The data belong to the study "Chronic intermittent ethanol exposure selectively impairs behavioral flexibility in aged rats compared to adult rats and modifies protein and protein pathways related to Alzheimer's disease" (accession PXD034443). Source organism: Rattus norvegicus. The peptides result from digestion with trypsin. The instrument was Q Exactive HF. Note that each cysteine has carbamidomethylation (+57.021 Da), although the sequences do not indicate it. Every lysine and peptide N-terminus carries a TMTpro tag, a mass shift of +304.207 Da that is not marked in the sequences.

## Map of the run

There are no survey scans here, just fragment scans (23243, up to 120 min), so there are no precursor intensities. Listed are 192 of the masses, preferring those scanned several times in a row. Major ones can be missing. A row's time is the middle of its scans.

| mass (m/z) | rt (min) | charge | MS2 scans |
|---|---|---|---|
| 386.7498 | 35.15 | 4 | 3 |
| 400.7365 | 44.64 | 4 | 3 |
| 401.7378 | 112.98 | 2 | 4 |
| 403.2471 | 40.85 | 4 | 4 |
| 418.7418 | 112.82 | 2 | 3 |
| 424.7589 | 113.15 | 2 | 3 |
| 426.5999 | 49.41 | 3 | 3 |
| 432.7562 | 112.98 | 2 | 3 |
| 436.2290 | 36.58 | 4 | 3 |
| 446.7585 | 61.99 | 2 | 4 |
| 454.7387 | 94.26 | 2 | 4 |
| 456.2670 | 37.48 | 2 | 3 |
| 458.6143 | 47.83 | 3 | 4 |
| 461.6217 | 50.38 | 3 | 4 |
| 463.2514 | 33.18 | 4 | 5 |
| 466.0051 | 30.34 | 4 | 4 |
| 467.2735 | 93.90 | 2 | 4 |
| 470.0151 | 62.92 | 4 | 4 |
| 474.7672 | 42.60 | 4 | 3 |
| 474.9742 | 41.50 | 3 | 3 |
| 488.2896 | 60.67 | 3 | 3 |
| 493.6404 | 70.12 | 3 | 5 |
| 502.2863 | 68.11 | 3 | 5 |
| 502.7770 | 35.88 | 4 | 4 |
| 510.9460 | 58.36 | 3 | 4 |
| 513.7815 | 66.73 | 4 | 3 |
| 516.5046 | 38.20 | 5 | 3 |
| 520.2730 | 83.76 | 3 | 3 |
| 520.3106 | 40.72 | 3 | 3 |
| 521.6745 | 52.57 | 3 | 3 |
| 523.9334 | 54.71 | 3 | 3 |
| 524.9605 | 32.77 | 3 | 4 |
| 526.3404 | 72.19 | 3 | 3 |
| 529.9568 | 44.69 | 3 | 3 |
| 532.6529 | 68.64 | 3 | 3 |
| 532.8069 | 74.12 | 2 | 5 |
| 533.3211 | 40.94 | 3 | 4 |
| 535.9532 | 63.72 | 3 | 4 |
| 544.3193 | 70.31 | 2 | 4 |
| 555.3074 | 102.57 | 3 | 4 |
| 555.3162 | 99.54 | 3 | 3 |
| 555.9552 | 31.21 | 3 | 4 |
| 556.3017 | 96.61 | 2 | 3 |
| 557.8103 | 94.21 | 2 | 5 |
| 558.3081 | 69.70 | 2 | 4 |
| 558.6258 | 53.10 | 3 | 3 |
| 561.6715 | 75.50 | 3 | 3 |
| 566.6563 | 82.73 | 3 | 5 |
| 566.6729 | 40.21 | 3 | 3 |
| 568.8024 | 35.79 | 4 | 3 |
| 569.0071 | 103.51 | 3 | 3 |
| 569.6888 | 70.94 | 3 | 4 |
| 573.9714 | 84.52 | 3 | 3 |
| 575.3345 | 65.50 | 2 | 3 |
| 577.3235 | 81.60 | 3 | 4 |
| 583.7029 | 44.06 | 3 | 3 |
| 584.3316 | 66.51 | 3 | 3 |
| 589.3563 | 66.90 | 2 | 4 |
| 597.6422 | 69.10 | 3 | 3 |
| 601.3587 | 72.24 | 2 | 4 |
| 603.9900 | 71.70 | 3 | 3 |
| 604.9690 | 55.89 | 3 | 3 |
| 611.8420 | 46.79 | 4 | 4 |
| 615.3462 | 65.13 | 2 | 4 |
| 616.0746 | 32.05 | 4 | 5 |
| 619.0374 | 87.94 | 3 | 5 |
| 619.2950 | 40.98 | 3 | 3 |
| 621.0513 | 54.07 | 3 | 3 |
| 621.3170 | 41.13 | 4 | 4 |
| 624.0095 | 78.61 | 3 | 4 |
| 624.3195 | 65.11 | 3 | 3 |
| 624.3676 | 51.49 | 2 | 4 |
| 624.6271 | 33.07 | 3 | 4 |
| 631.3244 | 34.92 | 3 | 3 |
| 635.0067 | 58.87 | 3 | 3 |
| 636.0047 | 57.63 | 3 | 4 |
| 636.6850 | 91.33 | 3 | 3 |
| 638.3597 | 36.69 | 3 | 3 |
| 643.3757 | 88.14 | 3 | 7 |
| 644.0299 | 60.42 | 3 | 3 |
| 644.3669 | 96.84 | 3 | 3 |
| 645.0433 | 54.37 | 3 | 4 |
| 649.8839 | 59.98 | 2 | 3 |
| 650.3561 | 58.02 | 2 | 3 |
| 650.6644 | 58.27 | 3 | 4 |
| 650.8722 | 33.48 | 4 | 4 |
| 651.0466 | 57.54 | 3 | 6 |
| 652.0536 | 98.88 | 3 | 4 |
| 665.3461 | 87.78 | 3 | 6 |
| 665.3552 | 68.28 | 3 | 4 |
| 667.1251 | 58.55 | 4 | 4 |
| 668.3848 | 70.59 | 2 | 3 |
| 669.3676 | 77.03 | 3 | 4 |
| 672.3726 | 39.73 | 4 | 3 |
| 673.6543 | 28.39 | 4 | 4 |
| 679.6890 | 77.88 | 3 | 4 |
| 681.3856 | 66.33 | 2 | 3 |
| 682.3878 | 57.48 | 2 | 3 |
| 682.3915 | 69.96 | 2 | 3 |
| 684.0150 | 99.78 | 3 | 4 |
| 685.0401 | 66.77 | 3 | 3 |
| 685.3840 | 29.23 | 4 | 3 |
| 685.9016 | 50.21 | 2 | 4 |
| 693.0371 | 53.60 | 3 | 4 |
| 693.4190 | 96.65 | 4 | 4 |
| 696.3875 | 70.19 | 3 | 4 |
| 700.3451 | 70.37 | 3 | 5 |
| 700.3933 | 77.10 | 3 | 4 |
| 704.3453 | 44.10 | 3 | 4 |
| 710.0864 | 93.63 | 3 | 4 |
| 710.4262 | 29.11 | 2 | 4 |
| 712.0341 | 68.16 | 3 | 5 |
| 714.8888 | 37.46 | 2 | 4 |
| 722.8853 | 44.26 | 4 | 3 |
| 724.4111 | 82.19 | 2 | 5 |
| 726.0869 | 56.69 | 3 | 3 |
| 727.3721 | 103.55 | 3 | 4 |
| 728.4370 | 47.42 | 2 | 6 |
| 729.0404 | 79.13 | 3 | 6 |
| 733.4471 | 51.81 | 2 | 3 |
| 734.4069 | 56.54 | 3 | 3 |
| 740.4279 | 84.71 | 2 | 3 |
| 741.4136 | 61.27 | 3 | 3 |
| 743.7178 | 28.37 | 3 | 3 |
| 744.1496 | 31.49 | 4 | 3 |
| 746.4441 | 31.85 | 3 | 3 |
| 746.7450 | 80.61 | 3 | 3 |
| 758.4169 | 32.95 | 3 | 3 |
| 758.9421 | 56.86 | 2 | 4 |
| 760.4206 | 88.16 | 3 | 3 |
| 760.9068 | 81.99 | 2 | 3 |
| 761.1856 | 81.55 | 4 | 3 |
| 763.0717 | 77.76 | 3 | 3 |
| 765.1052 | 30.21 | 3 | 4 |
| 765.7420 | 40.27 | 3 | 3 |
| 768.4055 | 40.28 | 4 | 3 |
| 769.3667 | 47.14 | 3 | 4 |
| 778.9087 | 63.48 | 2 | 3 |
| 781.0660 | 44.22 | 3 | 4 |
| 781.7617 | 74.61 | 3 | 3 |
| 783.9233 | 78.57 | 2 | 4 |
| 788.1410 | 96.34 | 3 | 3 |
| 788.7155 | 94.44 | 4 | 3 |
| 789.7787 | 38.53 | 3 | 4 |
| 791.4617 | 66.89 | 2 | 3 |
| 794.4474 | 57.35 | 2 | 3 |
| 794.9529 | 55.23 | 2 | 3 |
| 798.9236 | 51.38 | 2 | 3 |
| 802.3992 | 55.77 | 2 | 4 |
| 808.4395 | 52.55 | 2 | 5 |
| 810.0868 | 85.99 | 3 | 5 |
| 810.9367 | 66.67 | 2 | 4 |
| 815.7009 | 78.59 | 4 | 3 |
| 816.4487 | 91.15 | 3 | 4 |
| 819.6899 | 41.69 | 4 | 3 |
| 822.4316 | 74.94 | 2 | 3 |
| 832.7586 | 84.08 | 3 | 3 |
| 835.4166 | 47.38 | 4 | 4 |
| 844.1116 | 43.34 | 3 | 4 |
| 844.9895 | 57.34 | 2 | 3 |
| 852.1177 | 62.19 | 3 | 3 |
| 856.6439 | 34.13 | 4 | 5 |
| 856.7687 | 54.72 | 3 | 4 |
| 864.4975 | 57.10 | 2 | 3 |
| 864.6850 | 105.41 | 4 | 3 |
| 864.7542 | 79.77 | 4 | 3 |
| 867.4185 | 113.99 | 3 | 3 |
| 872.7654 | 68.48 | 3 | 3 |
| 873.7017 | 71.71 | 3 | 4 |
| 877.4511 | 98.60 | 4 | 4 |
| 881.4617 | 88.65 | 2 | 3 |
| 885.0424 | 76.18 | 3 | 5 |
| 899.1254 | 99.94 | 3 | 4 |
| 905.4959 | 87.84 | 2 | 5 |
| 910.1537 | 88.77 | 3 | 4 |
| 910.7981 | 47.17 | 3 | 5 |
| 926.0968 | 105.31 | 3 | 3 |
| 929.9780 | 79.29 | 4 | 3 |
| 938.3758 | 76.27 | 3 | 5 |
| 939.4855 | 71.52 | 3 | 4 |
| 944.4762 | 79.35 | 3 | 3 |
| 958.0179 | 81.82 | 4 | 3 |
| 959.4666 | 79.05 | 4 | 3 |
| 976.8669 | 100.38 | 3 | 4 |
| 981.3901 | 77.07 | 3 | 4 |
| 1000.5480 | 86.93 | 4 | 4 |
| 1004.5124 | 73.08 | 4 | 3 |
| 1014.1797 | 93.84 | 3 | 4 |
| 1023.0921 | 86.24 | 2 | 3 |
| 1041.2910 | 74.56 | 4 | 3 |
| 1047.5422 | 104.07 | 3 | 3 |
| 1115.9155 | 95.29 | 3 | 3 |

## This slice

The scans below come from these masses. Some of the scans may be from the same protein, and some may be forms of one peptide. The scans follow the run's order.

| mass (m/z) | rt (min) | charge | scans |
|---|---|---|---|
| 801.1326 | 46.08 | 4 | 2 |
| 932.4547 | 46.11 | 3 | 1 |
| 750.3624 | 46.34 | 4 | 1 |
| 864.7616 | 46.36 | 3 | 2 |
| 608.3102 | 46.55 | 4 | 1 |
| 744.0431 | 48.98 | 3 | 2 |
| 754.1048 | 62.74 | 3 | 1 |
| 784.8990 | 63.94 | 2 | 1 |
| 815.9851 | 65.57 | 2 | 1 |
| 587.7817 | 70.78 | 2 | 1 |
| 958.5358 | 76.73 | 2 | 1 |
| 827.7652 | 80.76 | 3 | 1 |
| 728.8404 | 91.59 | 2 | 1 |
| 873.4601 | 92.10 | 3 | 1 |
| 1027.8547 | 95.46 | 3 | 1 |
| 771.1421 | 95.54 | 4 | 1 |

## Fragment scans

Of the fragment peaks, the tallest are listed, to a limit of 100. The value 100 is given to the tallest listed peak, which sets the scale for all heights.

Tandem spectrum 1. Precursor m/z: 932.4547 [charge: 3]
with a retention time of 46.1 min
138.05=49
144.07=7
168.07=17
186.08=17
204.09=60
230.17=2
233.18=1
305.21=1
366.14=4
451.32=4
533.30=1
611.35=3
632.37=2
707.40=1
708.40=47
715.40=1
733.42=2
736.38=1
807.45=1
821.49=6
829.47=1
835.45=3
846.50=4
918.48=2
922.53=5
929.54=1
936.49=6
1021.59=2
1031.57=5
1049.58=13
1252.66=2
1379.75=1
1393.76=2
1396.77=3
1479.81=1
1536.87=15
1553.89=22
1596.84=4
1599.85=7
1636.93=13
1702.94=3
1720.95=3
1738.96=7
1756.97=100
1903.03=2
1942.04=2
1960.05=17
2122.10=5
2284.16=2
Putative peptide: GGN[Glycan:HexNAc3Hex3Fuc1]VTLPCK (highly likely)
Protein: Hyaluronan and proteoglycan link protein 1 (Hapln1, P03994)
Peak labels: HexNAc fragment oxonium at 138.05; HexNAc fragment oxonium at 144.07; HexNAc-2H2O oxonium at 168.07; HexNAc-H2O oxonium at 186.08; HexNAc oxonium at 204.09; intact tag at 305.21; HexHexNAc oxonium at 366.14; y(1) at 451.32; b(3) at 533.30; y(2) at 611.35; b(4) at 632.37; y(3) at 708.40; b(5)-H2O at 715.40; b(5) at 733.42; y(4) at 821.49; b(6)-NH3 at 829.47; b(6) at 846.50; y(5) at 922.53; Y0 at 1553.89; Y1 at 1756.97; Y1+Fuc at 1903.03; Y2 at 1960.05; Y3 at 2122.10; Y4 at 2284.16

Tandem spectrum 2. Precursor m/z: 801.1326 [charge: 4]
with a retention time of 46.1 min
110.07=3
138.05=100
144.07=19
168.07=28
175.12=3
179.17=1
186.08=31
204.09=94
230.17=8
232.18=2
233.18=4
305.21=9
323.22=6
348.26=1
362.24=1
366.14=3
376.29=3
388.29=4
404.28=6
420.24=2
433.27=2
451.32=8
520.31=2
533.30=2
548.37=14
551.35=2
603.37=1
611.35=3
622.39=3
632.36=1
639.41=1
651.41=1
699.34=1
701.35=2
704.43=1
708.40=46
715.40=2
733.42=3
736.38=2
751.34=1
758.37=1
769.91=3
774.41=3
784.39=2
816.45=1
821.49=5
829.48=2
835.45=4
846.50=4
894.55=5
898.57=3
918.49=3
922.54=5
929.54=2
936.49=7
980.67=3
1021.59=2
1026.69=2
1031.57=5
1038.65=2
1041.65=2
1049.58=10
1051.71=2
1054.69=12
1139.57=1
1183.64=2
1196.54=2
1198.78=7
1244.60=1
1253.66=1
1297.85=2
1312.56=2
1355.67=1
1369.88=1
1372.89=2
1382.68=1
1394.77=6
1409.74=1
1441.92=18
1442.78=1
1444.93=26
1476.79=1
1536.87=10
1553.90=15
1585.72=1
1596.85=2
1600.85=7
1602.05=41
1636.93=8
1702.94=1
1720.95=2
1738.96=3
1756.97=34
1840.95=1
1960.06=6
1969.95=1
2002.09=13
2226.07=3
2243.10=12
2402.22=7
Putative peptide: GGNVTLPCK carrying about 1648 Da of N-glycan of unsettled composition (highly likely)
Protein: Hyaluronan and proteoglycan link protein 1 (Hapln1, P03994)
Peak labels: HexNAc fragment oxonium at 138.05; HexNAc fragment oxonium at 144.07; HexNAc-2H2O oxonium at 168.07; HexNAc-H2O oxonium at 186.08; HexNAc oxonium at 204.09; intact tag at 305.21; b(1) at 362.24; HexHexNAc oxonium at 366.14; y(1) at 451.32; b(3) at 533.30; y(2) at 611.35; b(4) at 632.36; y(3) at 708.40; b(5)-H2O at 715.40; b(5) at 733.42; y(4) at 821.49; b(6)-NH3 at 829.48; b(6) at 846.50; y(5) at 922.54; Y0 at 1553.90; Y1 at 1756.97; Y2 at 1960.06

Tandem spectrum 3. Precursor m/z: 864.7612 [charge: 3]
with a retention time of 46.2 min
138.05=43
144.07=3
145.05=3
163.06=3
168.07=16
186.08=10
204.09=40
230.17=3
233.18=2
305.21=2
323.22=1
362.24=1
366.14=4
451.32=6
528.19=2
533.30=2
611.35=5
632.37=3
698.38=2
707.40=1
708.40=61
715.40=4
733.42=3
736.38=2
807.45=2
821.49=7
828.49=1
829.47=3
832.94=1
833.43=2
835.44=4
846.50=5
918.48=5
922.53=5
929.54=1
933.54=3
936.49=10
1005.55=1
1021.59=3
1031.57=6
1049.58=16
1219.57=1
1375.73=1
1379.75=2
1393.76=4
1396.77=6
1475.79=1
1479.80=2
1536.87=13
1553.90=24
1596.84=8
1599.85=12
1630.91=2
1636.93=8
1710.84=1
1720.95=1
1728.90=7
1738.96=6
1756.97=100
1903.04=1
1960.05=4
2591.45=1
Putative peptide: GGN[Glycan:HexNAc2Hex3Fuc1]VTLPCK (highly likely)
Protein: Hyaluronan and proteoglycan link protein 1 (Hapln1, P03994)
Peak labels: HexNAc fragment oxonium at 138.05; HexNAc fragment oxonium at 144.07; HexNAc-2H2O oxonium at 168.07; HexNAc-H2O oxonium at 186.08; HexNAc oxonium at 204.09; intact tag at 305.21; b(1) at 362.24; HexHexNAc oxonium at 366.14; y(1) at 451.32; Hex2HexNAc oxonium at 528.19; b(3) at 533.30; y(2) at 611.35; b(4) at 632.37; y(3) at 708.40; b(5)-H2O at 715.40; b(5) at 733.42; y(4) at 821.49; b(6)-H2O at 828.49; b(6)-NH3 at 829.47; b(6) at 846.50; y(5) at 922.53; Y0 at 1553.90; Y1 at 1756.97; Y1+Fuc at 1903.04; Y2 at 1960.05

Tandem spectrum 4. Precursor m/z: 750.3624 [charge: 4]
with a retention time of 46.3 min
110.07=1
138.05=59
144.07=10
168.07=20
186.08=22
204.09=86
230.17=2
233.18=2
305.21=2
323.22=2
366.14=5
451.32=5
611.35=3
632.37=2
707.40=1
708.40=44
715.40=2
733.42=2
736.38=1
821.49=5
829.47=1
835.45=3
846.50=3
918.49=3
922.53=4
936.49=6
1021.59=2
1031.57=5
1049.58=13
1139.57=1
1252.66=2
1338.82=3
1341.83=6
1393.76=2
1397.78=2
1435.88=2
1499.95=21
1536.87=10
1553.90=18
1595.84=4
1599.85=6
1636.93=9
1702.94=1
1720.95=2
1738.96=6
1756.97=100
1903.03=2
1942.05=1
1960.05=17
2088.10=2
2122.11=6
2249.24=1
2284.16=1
Putative peptide: GGN[Glycan:HexNAc4Hex3Fuc1]VTLPCK (highly likely)
Protein: Hyaluronan and proteoglycan link protein 1 (Hapln1, P03994)
Peak labels: HexNAc fragment oxonium at 138.05; HexNAc fragment oxonium at 144.07; HexNAc-2H2O oxonium at 168.07; HexNAc-H2O oxonium at 186.08; HexNAc oxonium at 204.09; intact tag at 305.21; HexHexNAc oxonium at 366.14; y(1) at 451.32; y(2) at 611.35; b(4) at 632.37; y(3) at 708.40; b(5)-H2O at 715.40; b(5) at 733.42; y(4) at 821.49; b(6)-NH3 at 829.47; b(6) at 846.50; y(5) at 922.53; Y0 at 1553.90; Y1 at 1756.97; Y1+Fuc at 1903.03; Y2 at 1960.05; Y3 at 2122.11; Y4 at 2284.16

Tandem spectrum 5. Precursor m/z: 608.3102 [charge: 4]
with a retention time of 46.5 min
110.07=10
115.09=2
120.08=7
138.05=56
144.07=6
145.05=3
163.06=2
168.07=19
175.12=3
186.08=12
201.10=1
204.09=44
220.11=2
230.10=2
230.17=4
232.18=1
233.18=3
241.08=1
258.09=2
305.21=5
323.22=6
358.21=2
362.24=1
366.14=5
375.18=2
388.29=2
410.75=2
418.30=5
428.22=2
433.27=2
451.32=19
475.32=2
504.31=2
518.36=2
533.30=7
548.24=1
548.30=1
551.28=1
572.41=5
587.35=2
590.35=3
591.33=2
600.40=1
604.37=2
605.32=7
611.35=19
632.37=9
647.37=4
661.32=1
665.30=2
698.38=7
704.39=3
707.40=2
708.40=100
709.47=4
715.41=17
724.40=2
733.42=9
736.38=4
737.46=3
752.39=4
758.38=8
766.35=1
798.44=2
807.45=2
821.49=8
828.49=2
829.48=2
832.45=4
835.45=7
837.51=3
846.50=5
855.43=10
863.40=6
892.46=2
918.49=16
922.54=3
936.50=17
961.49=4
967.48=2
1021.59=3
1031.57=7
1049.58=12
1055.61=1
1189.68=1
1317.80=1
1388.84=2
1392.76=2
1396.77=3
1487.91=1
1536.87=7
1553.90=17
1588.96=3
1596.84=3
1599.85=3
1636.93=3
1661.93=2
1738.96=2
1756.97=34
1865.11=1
Putative peptide: GGNVTLPCK plus an N-glycan near 876 Da; its composition is open (highly likely)
Protein: Hyaluronan and proteoglycan link protein 1 (Hapln1, P03994)
Peak labels: HexNAc fragment oxonium at 138.05; HexNAc fragment oxonium at 144.07; HexNAc-2H2O oxonium at 168.07; HexNAc-H2O oxonium at 186.08; HexNAc oxonium at 204.09; int(PC-CO) at 230.10; int(PC) at 258.09; intact tag at 305.21; b(1) at 362.24; HexHexNAc oxonium at 366.14; y(1) at 451.32; b(3) at 533.30; a(4) at 604.37; y(2) at 611.35; b(4) at 632.37; y(3) at 708.40; b(5)-H2O at 715.41; b(5) at 733.42; y(4) at 821.49; b(6)-H2O at 828.49; b(6)-NH3 at 829.48; b(6) at 846.50; y(5) at 922.54; Y0 at 1553.90; Y1 at 1756.97

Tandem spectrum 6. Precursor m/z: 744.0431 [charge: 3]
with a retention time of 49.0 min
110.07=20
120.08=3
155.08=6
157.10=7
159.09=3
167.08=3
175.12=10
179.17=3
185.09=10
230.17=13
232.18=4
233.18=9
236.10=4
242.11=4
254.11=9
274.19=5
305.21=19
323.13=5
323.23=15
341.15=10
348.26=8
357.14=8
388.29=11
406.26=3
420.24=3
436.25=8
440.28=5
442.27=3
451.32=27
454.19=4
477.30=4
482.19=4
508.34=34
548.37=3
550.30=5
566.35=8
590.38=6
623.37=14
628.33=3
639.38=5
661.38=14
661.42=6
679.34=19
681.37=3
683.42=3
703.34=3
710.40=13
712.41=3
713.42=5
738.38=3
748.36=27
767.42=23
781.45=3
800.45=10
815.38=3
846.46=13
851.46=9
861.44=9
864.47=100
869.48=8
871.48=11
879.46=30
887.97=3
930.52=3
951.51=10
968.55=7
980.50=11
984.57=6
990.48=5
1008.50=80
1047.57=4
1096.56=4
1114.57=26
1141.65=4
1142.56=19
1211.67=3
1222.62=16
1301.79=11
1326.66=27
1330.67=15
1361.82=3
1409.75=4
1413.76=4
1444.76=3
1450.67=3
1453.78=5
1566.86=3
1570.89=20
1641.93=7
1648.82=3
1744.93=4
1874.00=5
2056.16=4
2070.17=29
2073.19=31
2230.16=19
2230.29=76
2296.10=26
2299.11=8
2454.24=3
Putative peptide: none found

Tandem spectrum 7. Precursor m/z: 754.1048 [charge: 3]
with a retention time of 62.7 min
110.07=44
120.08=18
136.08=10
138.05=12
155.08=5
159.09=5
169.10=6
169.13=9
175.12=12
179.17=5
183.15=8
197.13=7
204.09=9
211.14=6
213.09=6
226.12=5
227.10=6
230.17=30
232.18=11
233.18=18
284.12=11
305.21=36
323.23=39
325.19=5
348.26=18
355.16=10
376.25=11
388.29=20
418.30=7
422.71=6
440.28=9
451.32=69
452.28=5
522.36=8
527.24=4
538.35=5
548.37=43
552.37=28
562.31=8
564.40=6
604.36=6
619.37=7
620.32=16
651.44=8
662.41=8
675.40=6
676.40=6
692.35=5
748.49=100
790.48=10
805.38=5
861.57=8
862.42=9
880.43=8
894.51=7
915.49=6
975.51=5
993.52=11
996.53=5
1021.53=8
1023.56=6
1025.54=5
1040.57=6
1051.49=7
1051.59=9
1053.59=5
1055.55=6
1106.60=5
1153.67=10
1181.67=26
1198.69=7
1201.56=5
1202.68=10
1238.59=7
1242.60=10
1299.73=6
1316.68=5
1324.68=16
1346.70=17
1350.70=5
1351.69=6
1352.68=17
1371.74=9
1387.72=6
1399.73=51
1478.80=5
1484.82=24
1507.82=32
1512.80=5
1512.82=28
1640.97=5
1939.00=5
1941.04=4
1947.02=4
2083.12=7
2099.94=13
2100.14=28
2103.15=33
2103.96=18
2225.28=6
Putative peptide: AEDKEW[Dioxidation]IPVTK (highly likely)
Protein: Small ribosomal subunit protein uS5 (Rps2, P27952)
Peak labels: imm W at 159.09; intact tag at 305.21; a(1) at 348.26; b(1) at 376.25; y(1) at 451.32; y(2) at 552.37; b(3) at 620.32; y(3) at 651.44; y(4) at 748.49; y(5) at 861.57; a(5) at 1153.67; b(5) at 1181.67; a(6) at 1371.74; b(6) at 1399.73; a(7) at 1484.82; b(7) at 1512.82

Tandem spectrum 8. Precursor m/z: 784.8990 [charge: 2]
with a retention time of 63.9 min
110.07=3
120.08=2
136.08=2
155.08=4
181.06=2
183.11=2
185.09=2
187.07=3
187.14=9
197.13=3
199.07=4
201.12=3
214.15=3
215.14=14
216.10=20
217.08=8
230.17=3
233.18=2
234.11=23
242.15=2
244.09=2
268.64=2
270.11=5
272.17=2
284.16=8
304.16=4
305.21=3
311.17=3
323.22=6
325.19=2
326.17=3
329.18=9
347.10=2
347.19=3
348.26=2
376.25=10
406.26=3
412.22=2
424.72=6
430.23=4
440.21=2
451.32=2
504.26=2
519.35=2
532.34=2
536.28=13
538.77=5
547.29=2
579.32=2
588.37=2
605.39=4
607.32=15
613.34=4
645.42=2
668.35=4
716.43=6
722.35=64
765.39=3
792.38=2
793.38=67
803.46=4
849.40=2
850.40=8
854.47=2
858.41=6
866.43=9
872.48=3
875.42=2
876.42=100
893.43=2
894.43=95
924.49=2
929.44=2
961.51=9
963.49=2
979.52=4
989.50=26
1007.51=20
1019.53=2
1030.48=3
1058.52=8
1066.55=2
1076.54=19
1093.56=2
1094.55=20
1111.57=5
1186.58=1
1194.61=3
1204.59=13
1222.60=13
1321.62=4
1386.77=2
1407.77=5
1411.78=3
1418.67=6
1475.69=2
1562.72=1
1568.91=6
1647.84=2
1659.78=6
Putative peptide: ACADATLSQITN (almost certain)
Protein: Guanine nucleotide-binding protein G(I)/G(S)/G(T) subunit beta-1 (Gnb1, P54311)
Peak labels: int(LS-H2O) at 183.11; int(AD) at 187.07; int(TL-CO) at 187.14; int(TL-H2O) at 197.13; int(LS) at 201.12; int(QI-CO) at 214.15; int(TL) at 215.14; y(2)-H2O at 216.10; y(2)-NH3 at 217.08; y(2) at 234.11; int(QI) at 242.15; intact tag at 305.21; y(3)-H2O at 329.18; int(CAD) at 347.10; y(3) at 347.19; a(1) at 348.26; b(1) at 376.25; int(TLSQ) at 430.23; b(2) at 536.28; a(3) at 579.32; b(3) at 607.32; b(4) at 722.35; a(5) at 765.39; b(5) at 793.38; a(6) at 866.43; b(6)-H2O at 876.42; b(6) at 894.43; a(7) at 979.52; b(7)-H2O at 989.50; b(7) at 1007.51; a(8) at 1066.55; b(8)-H2O at 1076.54; b(8) at 1094.55; a(9) at 1194.61; b(9)-H2O at 1204.59; b(9) at 1222.60

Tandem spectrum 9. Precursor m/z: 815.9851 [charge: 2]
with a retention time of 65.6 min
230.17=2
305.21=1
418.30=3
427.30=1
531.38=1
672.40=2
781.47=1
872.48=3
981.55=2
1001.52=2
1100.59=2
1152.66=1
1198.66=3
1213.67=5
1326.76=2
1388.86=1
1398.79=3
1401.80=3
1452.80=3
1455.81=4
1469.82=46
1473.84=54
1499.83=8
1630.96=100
Putative peptide: LLVEAEQAK with a sodium ion in place of a proton (+21.982 Da); the site is not settled (about even)
Protein: Hyaluronan and proteoglycan link protein 1 (Hapln1, P03994), if the peptide is right
Peak labels: intact tag at 305.21; b(1) at 418.30; b(2) at 531.38; y(5) at 872.48; b(6) at 981.55; y(6) at 1001.52; y(7) at 1100.59; y(8) at 1213.67; precursor at 1630.96

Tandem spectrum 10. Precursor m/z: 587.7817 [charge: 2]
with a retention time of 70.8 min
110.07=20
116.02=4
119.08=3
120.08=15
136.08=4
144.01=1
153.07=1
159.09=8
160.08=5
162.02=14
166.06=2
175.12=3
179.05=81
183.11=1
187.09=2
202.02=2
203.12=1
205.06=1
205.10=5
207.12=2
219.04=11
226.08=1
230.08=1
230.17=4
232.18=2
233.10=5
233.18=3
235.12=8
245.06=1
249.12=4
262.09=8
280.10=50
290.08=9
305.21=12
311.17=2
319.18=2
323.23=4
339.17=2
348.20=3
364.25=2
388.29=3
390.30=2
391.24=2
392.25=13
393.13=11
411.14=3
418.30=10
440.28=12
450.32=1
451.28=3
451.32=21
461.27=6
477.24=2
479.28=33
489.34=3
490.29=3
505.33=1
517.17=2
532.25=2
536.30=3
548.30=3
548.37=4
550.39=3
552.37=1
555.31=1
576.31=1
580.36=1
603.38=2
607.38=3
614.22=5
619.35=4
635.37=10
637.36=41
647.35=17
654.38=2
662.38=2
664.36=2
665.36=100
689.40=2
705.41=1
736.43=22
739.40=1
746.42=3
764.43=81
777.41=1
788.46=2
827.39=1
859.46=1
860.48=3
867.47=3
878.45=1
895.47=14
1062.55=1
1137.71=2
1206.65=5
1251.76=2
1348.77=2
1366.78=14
Putative peptide: SSWVMTC (almost certain)
Protein: Guanine nucleotide-binding protein G(I)/G(S)/G(T) subunit beta-1 (Gnb1, P54311) (or a close relative)
Peak labels: imm W at 159.09; y(1) at 179.05; int(MT-CO) at 205.10; int(MT) at 233.10; y(2)-H2O at 262.09; y(2) at 280.10; intact tag at 305.21; a(1) at 364.25; b(1) at 392.25; y(3)-H2O at 393.13; y(3) at 411.14; a(2) at 451.28; b(2)-H2O at 461.27; b(2) at 479.28; a(3) at 637.36; b(3)-H2O at 647.35; b(3) at 665.36; a(4) at 736.43; b(4)-H2O at 746.42; b(4) at 764.43; a(5) at 867.47; b(5) at 895.47

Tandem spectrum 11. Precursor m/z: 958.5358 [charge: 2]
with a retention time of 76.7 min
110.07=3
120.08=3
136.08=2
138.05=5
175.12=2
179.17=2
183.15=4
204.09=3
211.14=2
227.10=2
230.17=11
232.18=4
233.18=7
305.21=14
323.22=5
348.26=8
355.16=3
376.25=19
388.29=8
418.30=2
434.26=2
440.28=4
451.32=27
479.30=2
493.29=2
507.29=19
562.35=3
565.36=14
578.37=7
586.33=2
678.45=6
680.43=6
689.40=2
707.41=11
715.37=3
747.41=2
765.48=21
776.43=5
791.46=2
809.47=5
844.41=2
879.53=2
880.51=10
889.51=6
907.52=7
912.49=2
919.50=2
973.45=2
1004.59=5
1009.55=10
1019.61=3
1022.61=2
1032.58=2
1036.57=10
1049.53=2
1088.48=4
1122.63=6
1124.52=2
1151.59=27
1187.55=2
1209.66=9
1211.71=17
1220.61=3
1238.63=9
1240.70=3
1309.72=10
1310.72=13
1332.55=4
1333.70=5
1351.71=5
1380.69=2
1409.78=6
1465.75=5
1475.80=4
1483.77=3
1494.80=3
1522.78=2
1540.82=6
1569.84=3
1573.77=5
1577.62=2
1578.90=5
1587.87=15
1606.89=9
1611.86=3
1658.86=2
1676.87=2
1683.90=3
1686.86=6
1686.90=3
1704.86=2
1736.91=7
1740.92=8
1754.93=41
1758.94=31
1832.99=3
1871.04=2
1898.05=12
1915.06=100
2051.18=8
Putative peptide: AMVTSLEDSLNK (almost certain)
Protein: Nucleoprotein TPR (Tpr, F1MA98)
Peak labels: intact tag at 305.21; a(1) at 348.26; b(1) at 376.25; y(1) at 451.32; a(2) at 479.30; b(2) at 507.29; y(2) at 565.36; a(3) at 578.37; y(3) at 678.45; b(4)-H2O at 689.40; b(4) at 707.41; y(4) at 765.48; b(5)-H2O at 776.43; a(6) at 879.53; y(5) at 880.51; b(6)-H2O at 889.51; b(6) at 907.52; y(6) at 1009.55; b(7) at 1036.57; y(7) at 1122.63; b(8) at 1151.59; y(8) at 1209.66; b(9)-H2O at 1220.61; b(9) at 1238.63; y(9) at 1310.72; b(10)-H2O at 1333.70; b(10) at 1351.71; y(10) at 1409.78; b(11) at 1465.75; y(11) at 1540.82

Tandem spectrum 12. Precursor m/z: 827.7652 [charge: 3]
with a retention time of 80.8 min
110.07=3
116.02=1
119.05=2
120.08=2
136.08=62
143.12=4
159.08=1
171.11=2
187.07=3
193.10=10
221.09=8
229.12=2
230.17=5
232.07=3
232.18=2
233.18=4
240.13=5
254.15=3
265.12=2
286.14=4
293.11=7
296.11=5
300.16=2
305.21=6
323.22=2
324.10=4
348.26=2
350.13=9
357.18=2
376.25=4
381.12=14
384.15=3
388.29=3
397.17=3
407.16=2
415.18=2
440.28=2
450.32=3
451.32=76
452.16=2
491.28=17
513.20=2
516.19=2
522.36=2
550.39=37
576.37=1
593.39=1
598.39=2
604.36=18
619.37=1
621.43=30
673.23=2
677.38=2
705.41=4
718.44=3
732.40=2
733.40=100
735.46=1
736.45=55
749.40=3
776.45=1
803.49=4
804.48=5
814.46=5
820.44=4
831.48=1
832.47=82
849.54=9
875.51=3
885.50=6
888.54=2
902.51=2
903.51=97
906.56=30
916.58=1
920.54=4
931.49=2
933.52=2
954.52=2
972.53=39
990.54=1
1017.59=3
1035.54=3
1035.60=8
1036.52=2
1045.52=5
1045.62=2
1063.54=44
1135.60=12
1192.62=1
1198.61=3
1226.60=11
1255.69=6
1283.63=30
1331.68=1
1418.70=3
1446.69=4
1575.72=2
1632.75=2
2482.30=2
Putative peptide: ADIEVACYGYEGIDAVK (almost certain)
Protein: Eukaryotic translation initiation factor 2 subunit 1 (Eif2s1, P68101)
Peak labels: imm Y at 136.08; int(VA-CO) at 143.12; int(EG-CO) at 159.08; int(VA) at 171.11; int(EG) at 187.07; int(YG-CO) at 193.10; int(YG) at 221.09; int(DI) at 229.12; int(AC) at 232.07; int(YE-CO) at 265.12; int(GID) at 286.14; int(YE) at 293.11; int(CY-CO) at 296.11; int(EVA) at 300.16; intact tag at 305.21; int(CY) at 324.10; a(1) at 348.26; int(GYE) at 350.13; int(GIDA) at 357.18; b(1) at 376.25; int(CYG) at 381.12; int(YGY) at 384.15; int(GYEG) at 407.16; int(EGID) at 415.18; y(1) at 451.32; int(ACYG) at 452.16; b(2) at 491.28; int(YGYE) at 513.20; y(2) at 550.39; a(3) at 576.37; b(3) at 604.36; y(3) at 621.43; a(4) at 705.41; y(4)-H2O at 718.44; b(4) at 733.40; y(4) at 736.45; a(5) at 804.48; b(5)-H2O at 814.46; b(5) at 832.47; y(5) at 849.54; a(6) at 875.51; b(6)-H2O at 885.50; y(6)-H2O at 888.54; b(6) at 903.51; y(6) at 906.56; y(7)-H2O at 1017.59; y(7) at 1035.60; b(7)-H2O at 1045.52; b(7) at 1063.54; a(8) at 1198.61; b(8) at 1226.60; y(9) at 1255.69; b(9) at 1283.63; a(10) at 1418.70; b(10) at 1446.69; b(11) at 1575.72; b(12) at 1632.75

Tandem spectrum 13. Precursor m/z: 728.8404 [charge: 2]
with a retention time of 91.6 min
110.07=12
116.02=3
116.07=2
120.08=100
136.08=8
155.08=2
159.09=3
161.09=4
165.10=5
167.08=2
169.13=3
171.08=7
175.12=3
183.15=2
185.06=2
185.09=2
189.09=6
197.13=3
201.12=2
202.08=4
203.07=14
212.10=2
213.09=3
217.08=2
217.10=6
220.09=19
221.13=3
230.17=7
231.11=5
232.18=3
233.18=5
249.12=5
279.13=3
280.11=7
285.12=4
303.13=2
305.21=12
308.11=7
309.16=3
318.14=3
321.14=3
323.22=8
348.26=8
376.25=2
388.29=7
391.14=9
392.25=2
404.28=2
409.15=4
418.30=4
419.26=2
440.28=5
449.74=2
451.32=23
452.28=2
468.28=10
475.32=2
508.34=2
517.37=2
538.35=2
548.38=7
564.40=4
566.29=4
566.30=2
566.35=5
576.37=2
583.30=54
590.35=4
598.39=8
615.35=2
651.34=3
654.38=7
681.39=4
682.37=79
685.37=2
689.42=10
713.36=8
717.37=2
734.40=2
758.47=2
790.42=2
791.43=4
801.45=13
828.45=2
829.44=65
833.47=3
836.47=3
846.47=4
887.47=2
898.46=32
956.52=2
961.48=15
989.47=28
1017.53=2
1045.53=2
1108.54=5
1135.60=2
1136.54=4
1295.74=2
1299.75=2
Putative peptide: YDVFCFTSN (almost certain)
Protein: Hyaluronan and proteoglycan link protein 1 (Hapln1, P03994)
Peak labels: imm F at 120.08; imm Y at 136.08; int(TS-CO) at 161.09; int(TS-H2O) at 171.08; int(TS) at 189.09; y(2)-H2O at 202.08; y(2)-NH3 at 203.07; y(2) at 220.09; int(FT-CO) at 221.13; int(FT-H2O) at 231.11; int(FT) at 249.12; int(FC-CO) at 280.11; y(3)-H2O at 303.13; intact tag at 305.21; int(FC) at 308.11; y(3) at 321.14; int(CFT-H2O) at 391.14; int(CFT) at 409.15; a(1) at 440.28; b(1) at 468.28; b(2) at 583.30; a(3) at 654.38; b(3) at 682.37; a(4) at 801.45; b(4) at 829.44; a(5) at 961.48; b(5) at 989.47; a(6) at 1108.54; b(6) at 1136.54

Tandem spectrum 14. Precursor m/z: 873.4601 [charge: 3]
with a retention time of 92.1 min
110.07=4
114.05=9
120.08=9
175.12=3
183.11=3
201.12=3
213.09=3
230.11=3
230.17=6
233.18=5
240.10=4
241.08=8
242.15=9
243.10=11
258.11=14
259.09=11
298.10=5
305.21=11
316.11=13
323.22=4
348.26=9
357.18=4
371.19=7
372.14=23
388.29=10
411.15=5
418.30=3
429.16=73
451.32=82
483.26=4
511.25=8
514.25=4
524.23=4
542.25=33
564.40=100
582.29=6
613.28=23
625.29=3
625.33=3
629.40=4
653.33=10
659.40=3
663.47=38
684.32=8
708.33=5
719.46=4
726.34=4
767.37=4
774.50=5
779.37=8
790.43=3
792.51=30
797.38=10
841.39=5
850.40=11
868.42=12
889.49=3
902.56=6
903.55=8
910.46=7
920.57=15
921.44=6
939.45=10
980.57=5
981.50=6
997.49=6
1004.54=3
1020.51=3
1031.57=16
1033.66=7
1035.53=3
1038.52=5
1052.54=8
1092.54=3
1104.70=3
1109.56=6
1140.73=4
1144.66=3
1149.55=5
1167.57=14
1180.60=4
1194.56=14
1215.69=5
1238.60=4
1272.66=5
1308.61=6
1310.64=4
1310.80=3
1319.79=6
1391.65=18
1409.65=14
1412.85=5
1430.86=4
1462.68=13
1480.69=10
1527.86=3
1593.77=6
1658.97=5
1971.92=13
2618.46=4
Putative peptide: no reliable match

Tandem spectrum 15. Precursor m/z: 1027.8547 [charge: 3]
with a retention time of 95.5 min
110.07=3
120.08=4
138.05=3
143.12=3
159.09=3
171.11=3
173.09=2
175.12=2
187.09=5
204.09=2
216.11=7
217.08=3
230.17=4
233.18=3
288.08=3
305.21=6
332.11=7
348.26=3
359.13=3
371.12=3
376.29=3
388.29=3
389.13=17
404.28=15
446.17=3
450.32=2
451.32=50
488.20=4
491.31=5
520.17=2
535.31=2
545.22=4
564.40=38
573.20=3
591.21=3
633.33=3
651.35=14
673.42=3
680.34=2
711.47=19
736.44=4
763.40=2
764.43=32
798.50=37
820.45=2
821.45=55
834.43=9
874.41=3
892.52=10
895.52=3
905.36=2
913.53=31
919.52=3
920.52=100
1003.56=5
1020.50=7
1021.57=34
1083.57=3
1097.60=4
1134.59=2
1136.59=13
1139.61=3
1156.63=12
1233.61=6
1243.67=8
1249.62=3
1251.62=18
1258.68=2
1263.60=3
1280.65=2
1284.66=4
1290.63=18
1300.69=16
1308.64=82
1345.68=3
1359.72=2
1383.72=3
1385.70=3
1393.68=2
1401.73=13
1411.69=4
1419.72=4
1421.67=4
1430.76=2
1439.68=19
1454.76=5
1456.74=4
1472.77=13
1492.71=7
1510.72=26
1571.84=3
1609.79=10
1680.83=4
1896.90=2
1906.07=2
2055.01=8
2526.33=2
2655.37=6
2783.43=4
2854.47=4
Putative peptide: none found

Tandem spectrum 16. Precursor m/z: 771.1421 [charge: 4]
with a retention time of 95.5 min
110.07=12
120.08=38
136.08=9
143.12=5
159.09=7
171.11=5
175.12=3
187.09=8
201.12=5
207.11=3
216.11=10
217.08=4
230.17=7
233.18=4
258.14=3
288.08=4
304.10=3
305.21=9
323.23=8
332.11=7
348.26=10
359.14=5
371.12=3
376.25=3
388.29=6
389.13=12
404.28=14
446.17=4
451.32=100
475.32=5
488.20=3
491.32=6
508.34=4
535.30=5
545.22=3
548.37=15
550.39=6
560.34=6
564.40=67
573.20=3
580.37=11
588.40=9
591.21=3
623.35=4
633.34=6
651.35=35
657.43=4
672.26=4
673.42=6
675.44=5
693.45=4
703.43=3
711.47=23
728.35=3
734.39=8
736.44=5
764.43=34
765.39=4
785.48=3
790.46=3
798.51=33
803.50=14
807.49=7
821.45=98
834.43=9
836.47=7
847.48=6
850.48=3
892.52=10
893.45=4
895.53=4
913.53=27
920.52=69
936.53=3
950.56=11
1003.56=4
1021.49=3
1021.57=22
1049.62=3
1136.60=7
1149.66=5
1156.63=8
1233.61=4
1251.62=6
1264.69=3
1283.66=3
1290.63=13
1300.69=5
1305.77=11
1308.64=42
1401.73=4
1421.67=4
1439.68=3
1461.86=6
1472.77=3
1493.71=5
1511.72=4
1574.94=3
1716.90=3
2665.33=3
Putative peptide: none found

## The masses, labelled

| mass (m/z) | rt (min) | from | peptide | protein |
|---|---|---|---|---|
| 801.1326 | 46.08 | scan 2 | GGNVTLPCK carrying about 1648 Da of N-glycan of unsettled composition | Hapln1 |
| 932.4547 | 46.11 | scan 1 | GGN[Glycan:HexNAc3Hex3Fuc1]VTLPCK | Hapln1 |
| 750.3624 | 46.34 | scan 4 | GGN[Glycan:HexNAc4Hex3Fuc1]VTLPCK | Hapln1 |
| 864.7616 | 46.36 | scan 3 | GGN[Glycan:HexNAc2Hex3Fuc1]VTLPCK | Hapln1 |
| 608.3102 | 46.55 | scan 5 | GGNVTLPCK carrying about 876 Da of N-glycan of unsettled composition | Hapln1 |
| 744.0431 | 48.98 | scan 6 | no label | - |
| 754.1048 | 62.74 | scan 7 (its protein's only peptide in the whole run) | AEDKEW[Dioxidation]IPVTK | Rps2 (rests on one peptide) |
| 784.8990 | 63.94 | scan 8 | ACADATLSQITN | Gnb1 |
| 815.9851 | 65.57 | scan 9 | LLVEAEQAK with a sodium ion in place of a proton (+21.982 Da) (unlocalised) (only a guess) | Hapln1, if the peptide is right |
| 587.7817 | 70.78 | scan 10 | SSWVMTC | Gnb1 (or a close relative) |
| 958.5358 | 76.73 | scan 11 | AMVTSLEDSLNK | Tpr |
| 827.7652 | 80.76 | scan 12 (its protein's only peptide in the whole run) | ADIEVACYGYEGIDAVK | Eif2s1 (rests on one peptide) |
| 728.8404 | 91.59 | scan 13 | YDVFCFTSN | Hapln1 |
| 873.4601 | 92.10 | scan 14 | no label | - |
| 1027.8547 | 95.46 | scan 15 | no label | - |
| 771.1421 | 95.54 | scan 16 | no label | - |

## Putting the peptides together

- Scans 1, 2, 3, 4, 5 and 13: 2 peptides of Hyaluronan and proteoglycan link protein 1 (Hapln1, P03994). These scans cover residues 54-62 and 248-256 of its 354 residues. Scan 9 may belong here too.
- Scans 8 and 10: 2 peptides of Guanine nucleotide-binding protein G(I)/G(S)/G(T) subunit beta-1 (Gnb1, P54311). These scans cover residues 24-35 and 97-103 of its 340 residues. 1 of the peptides could also come from a close relative.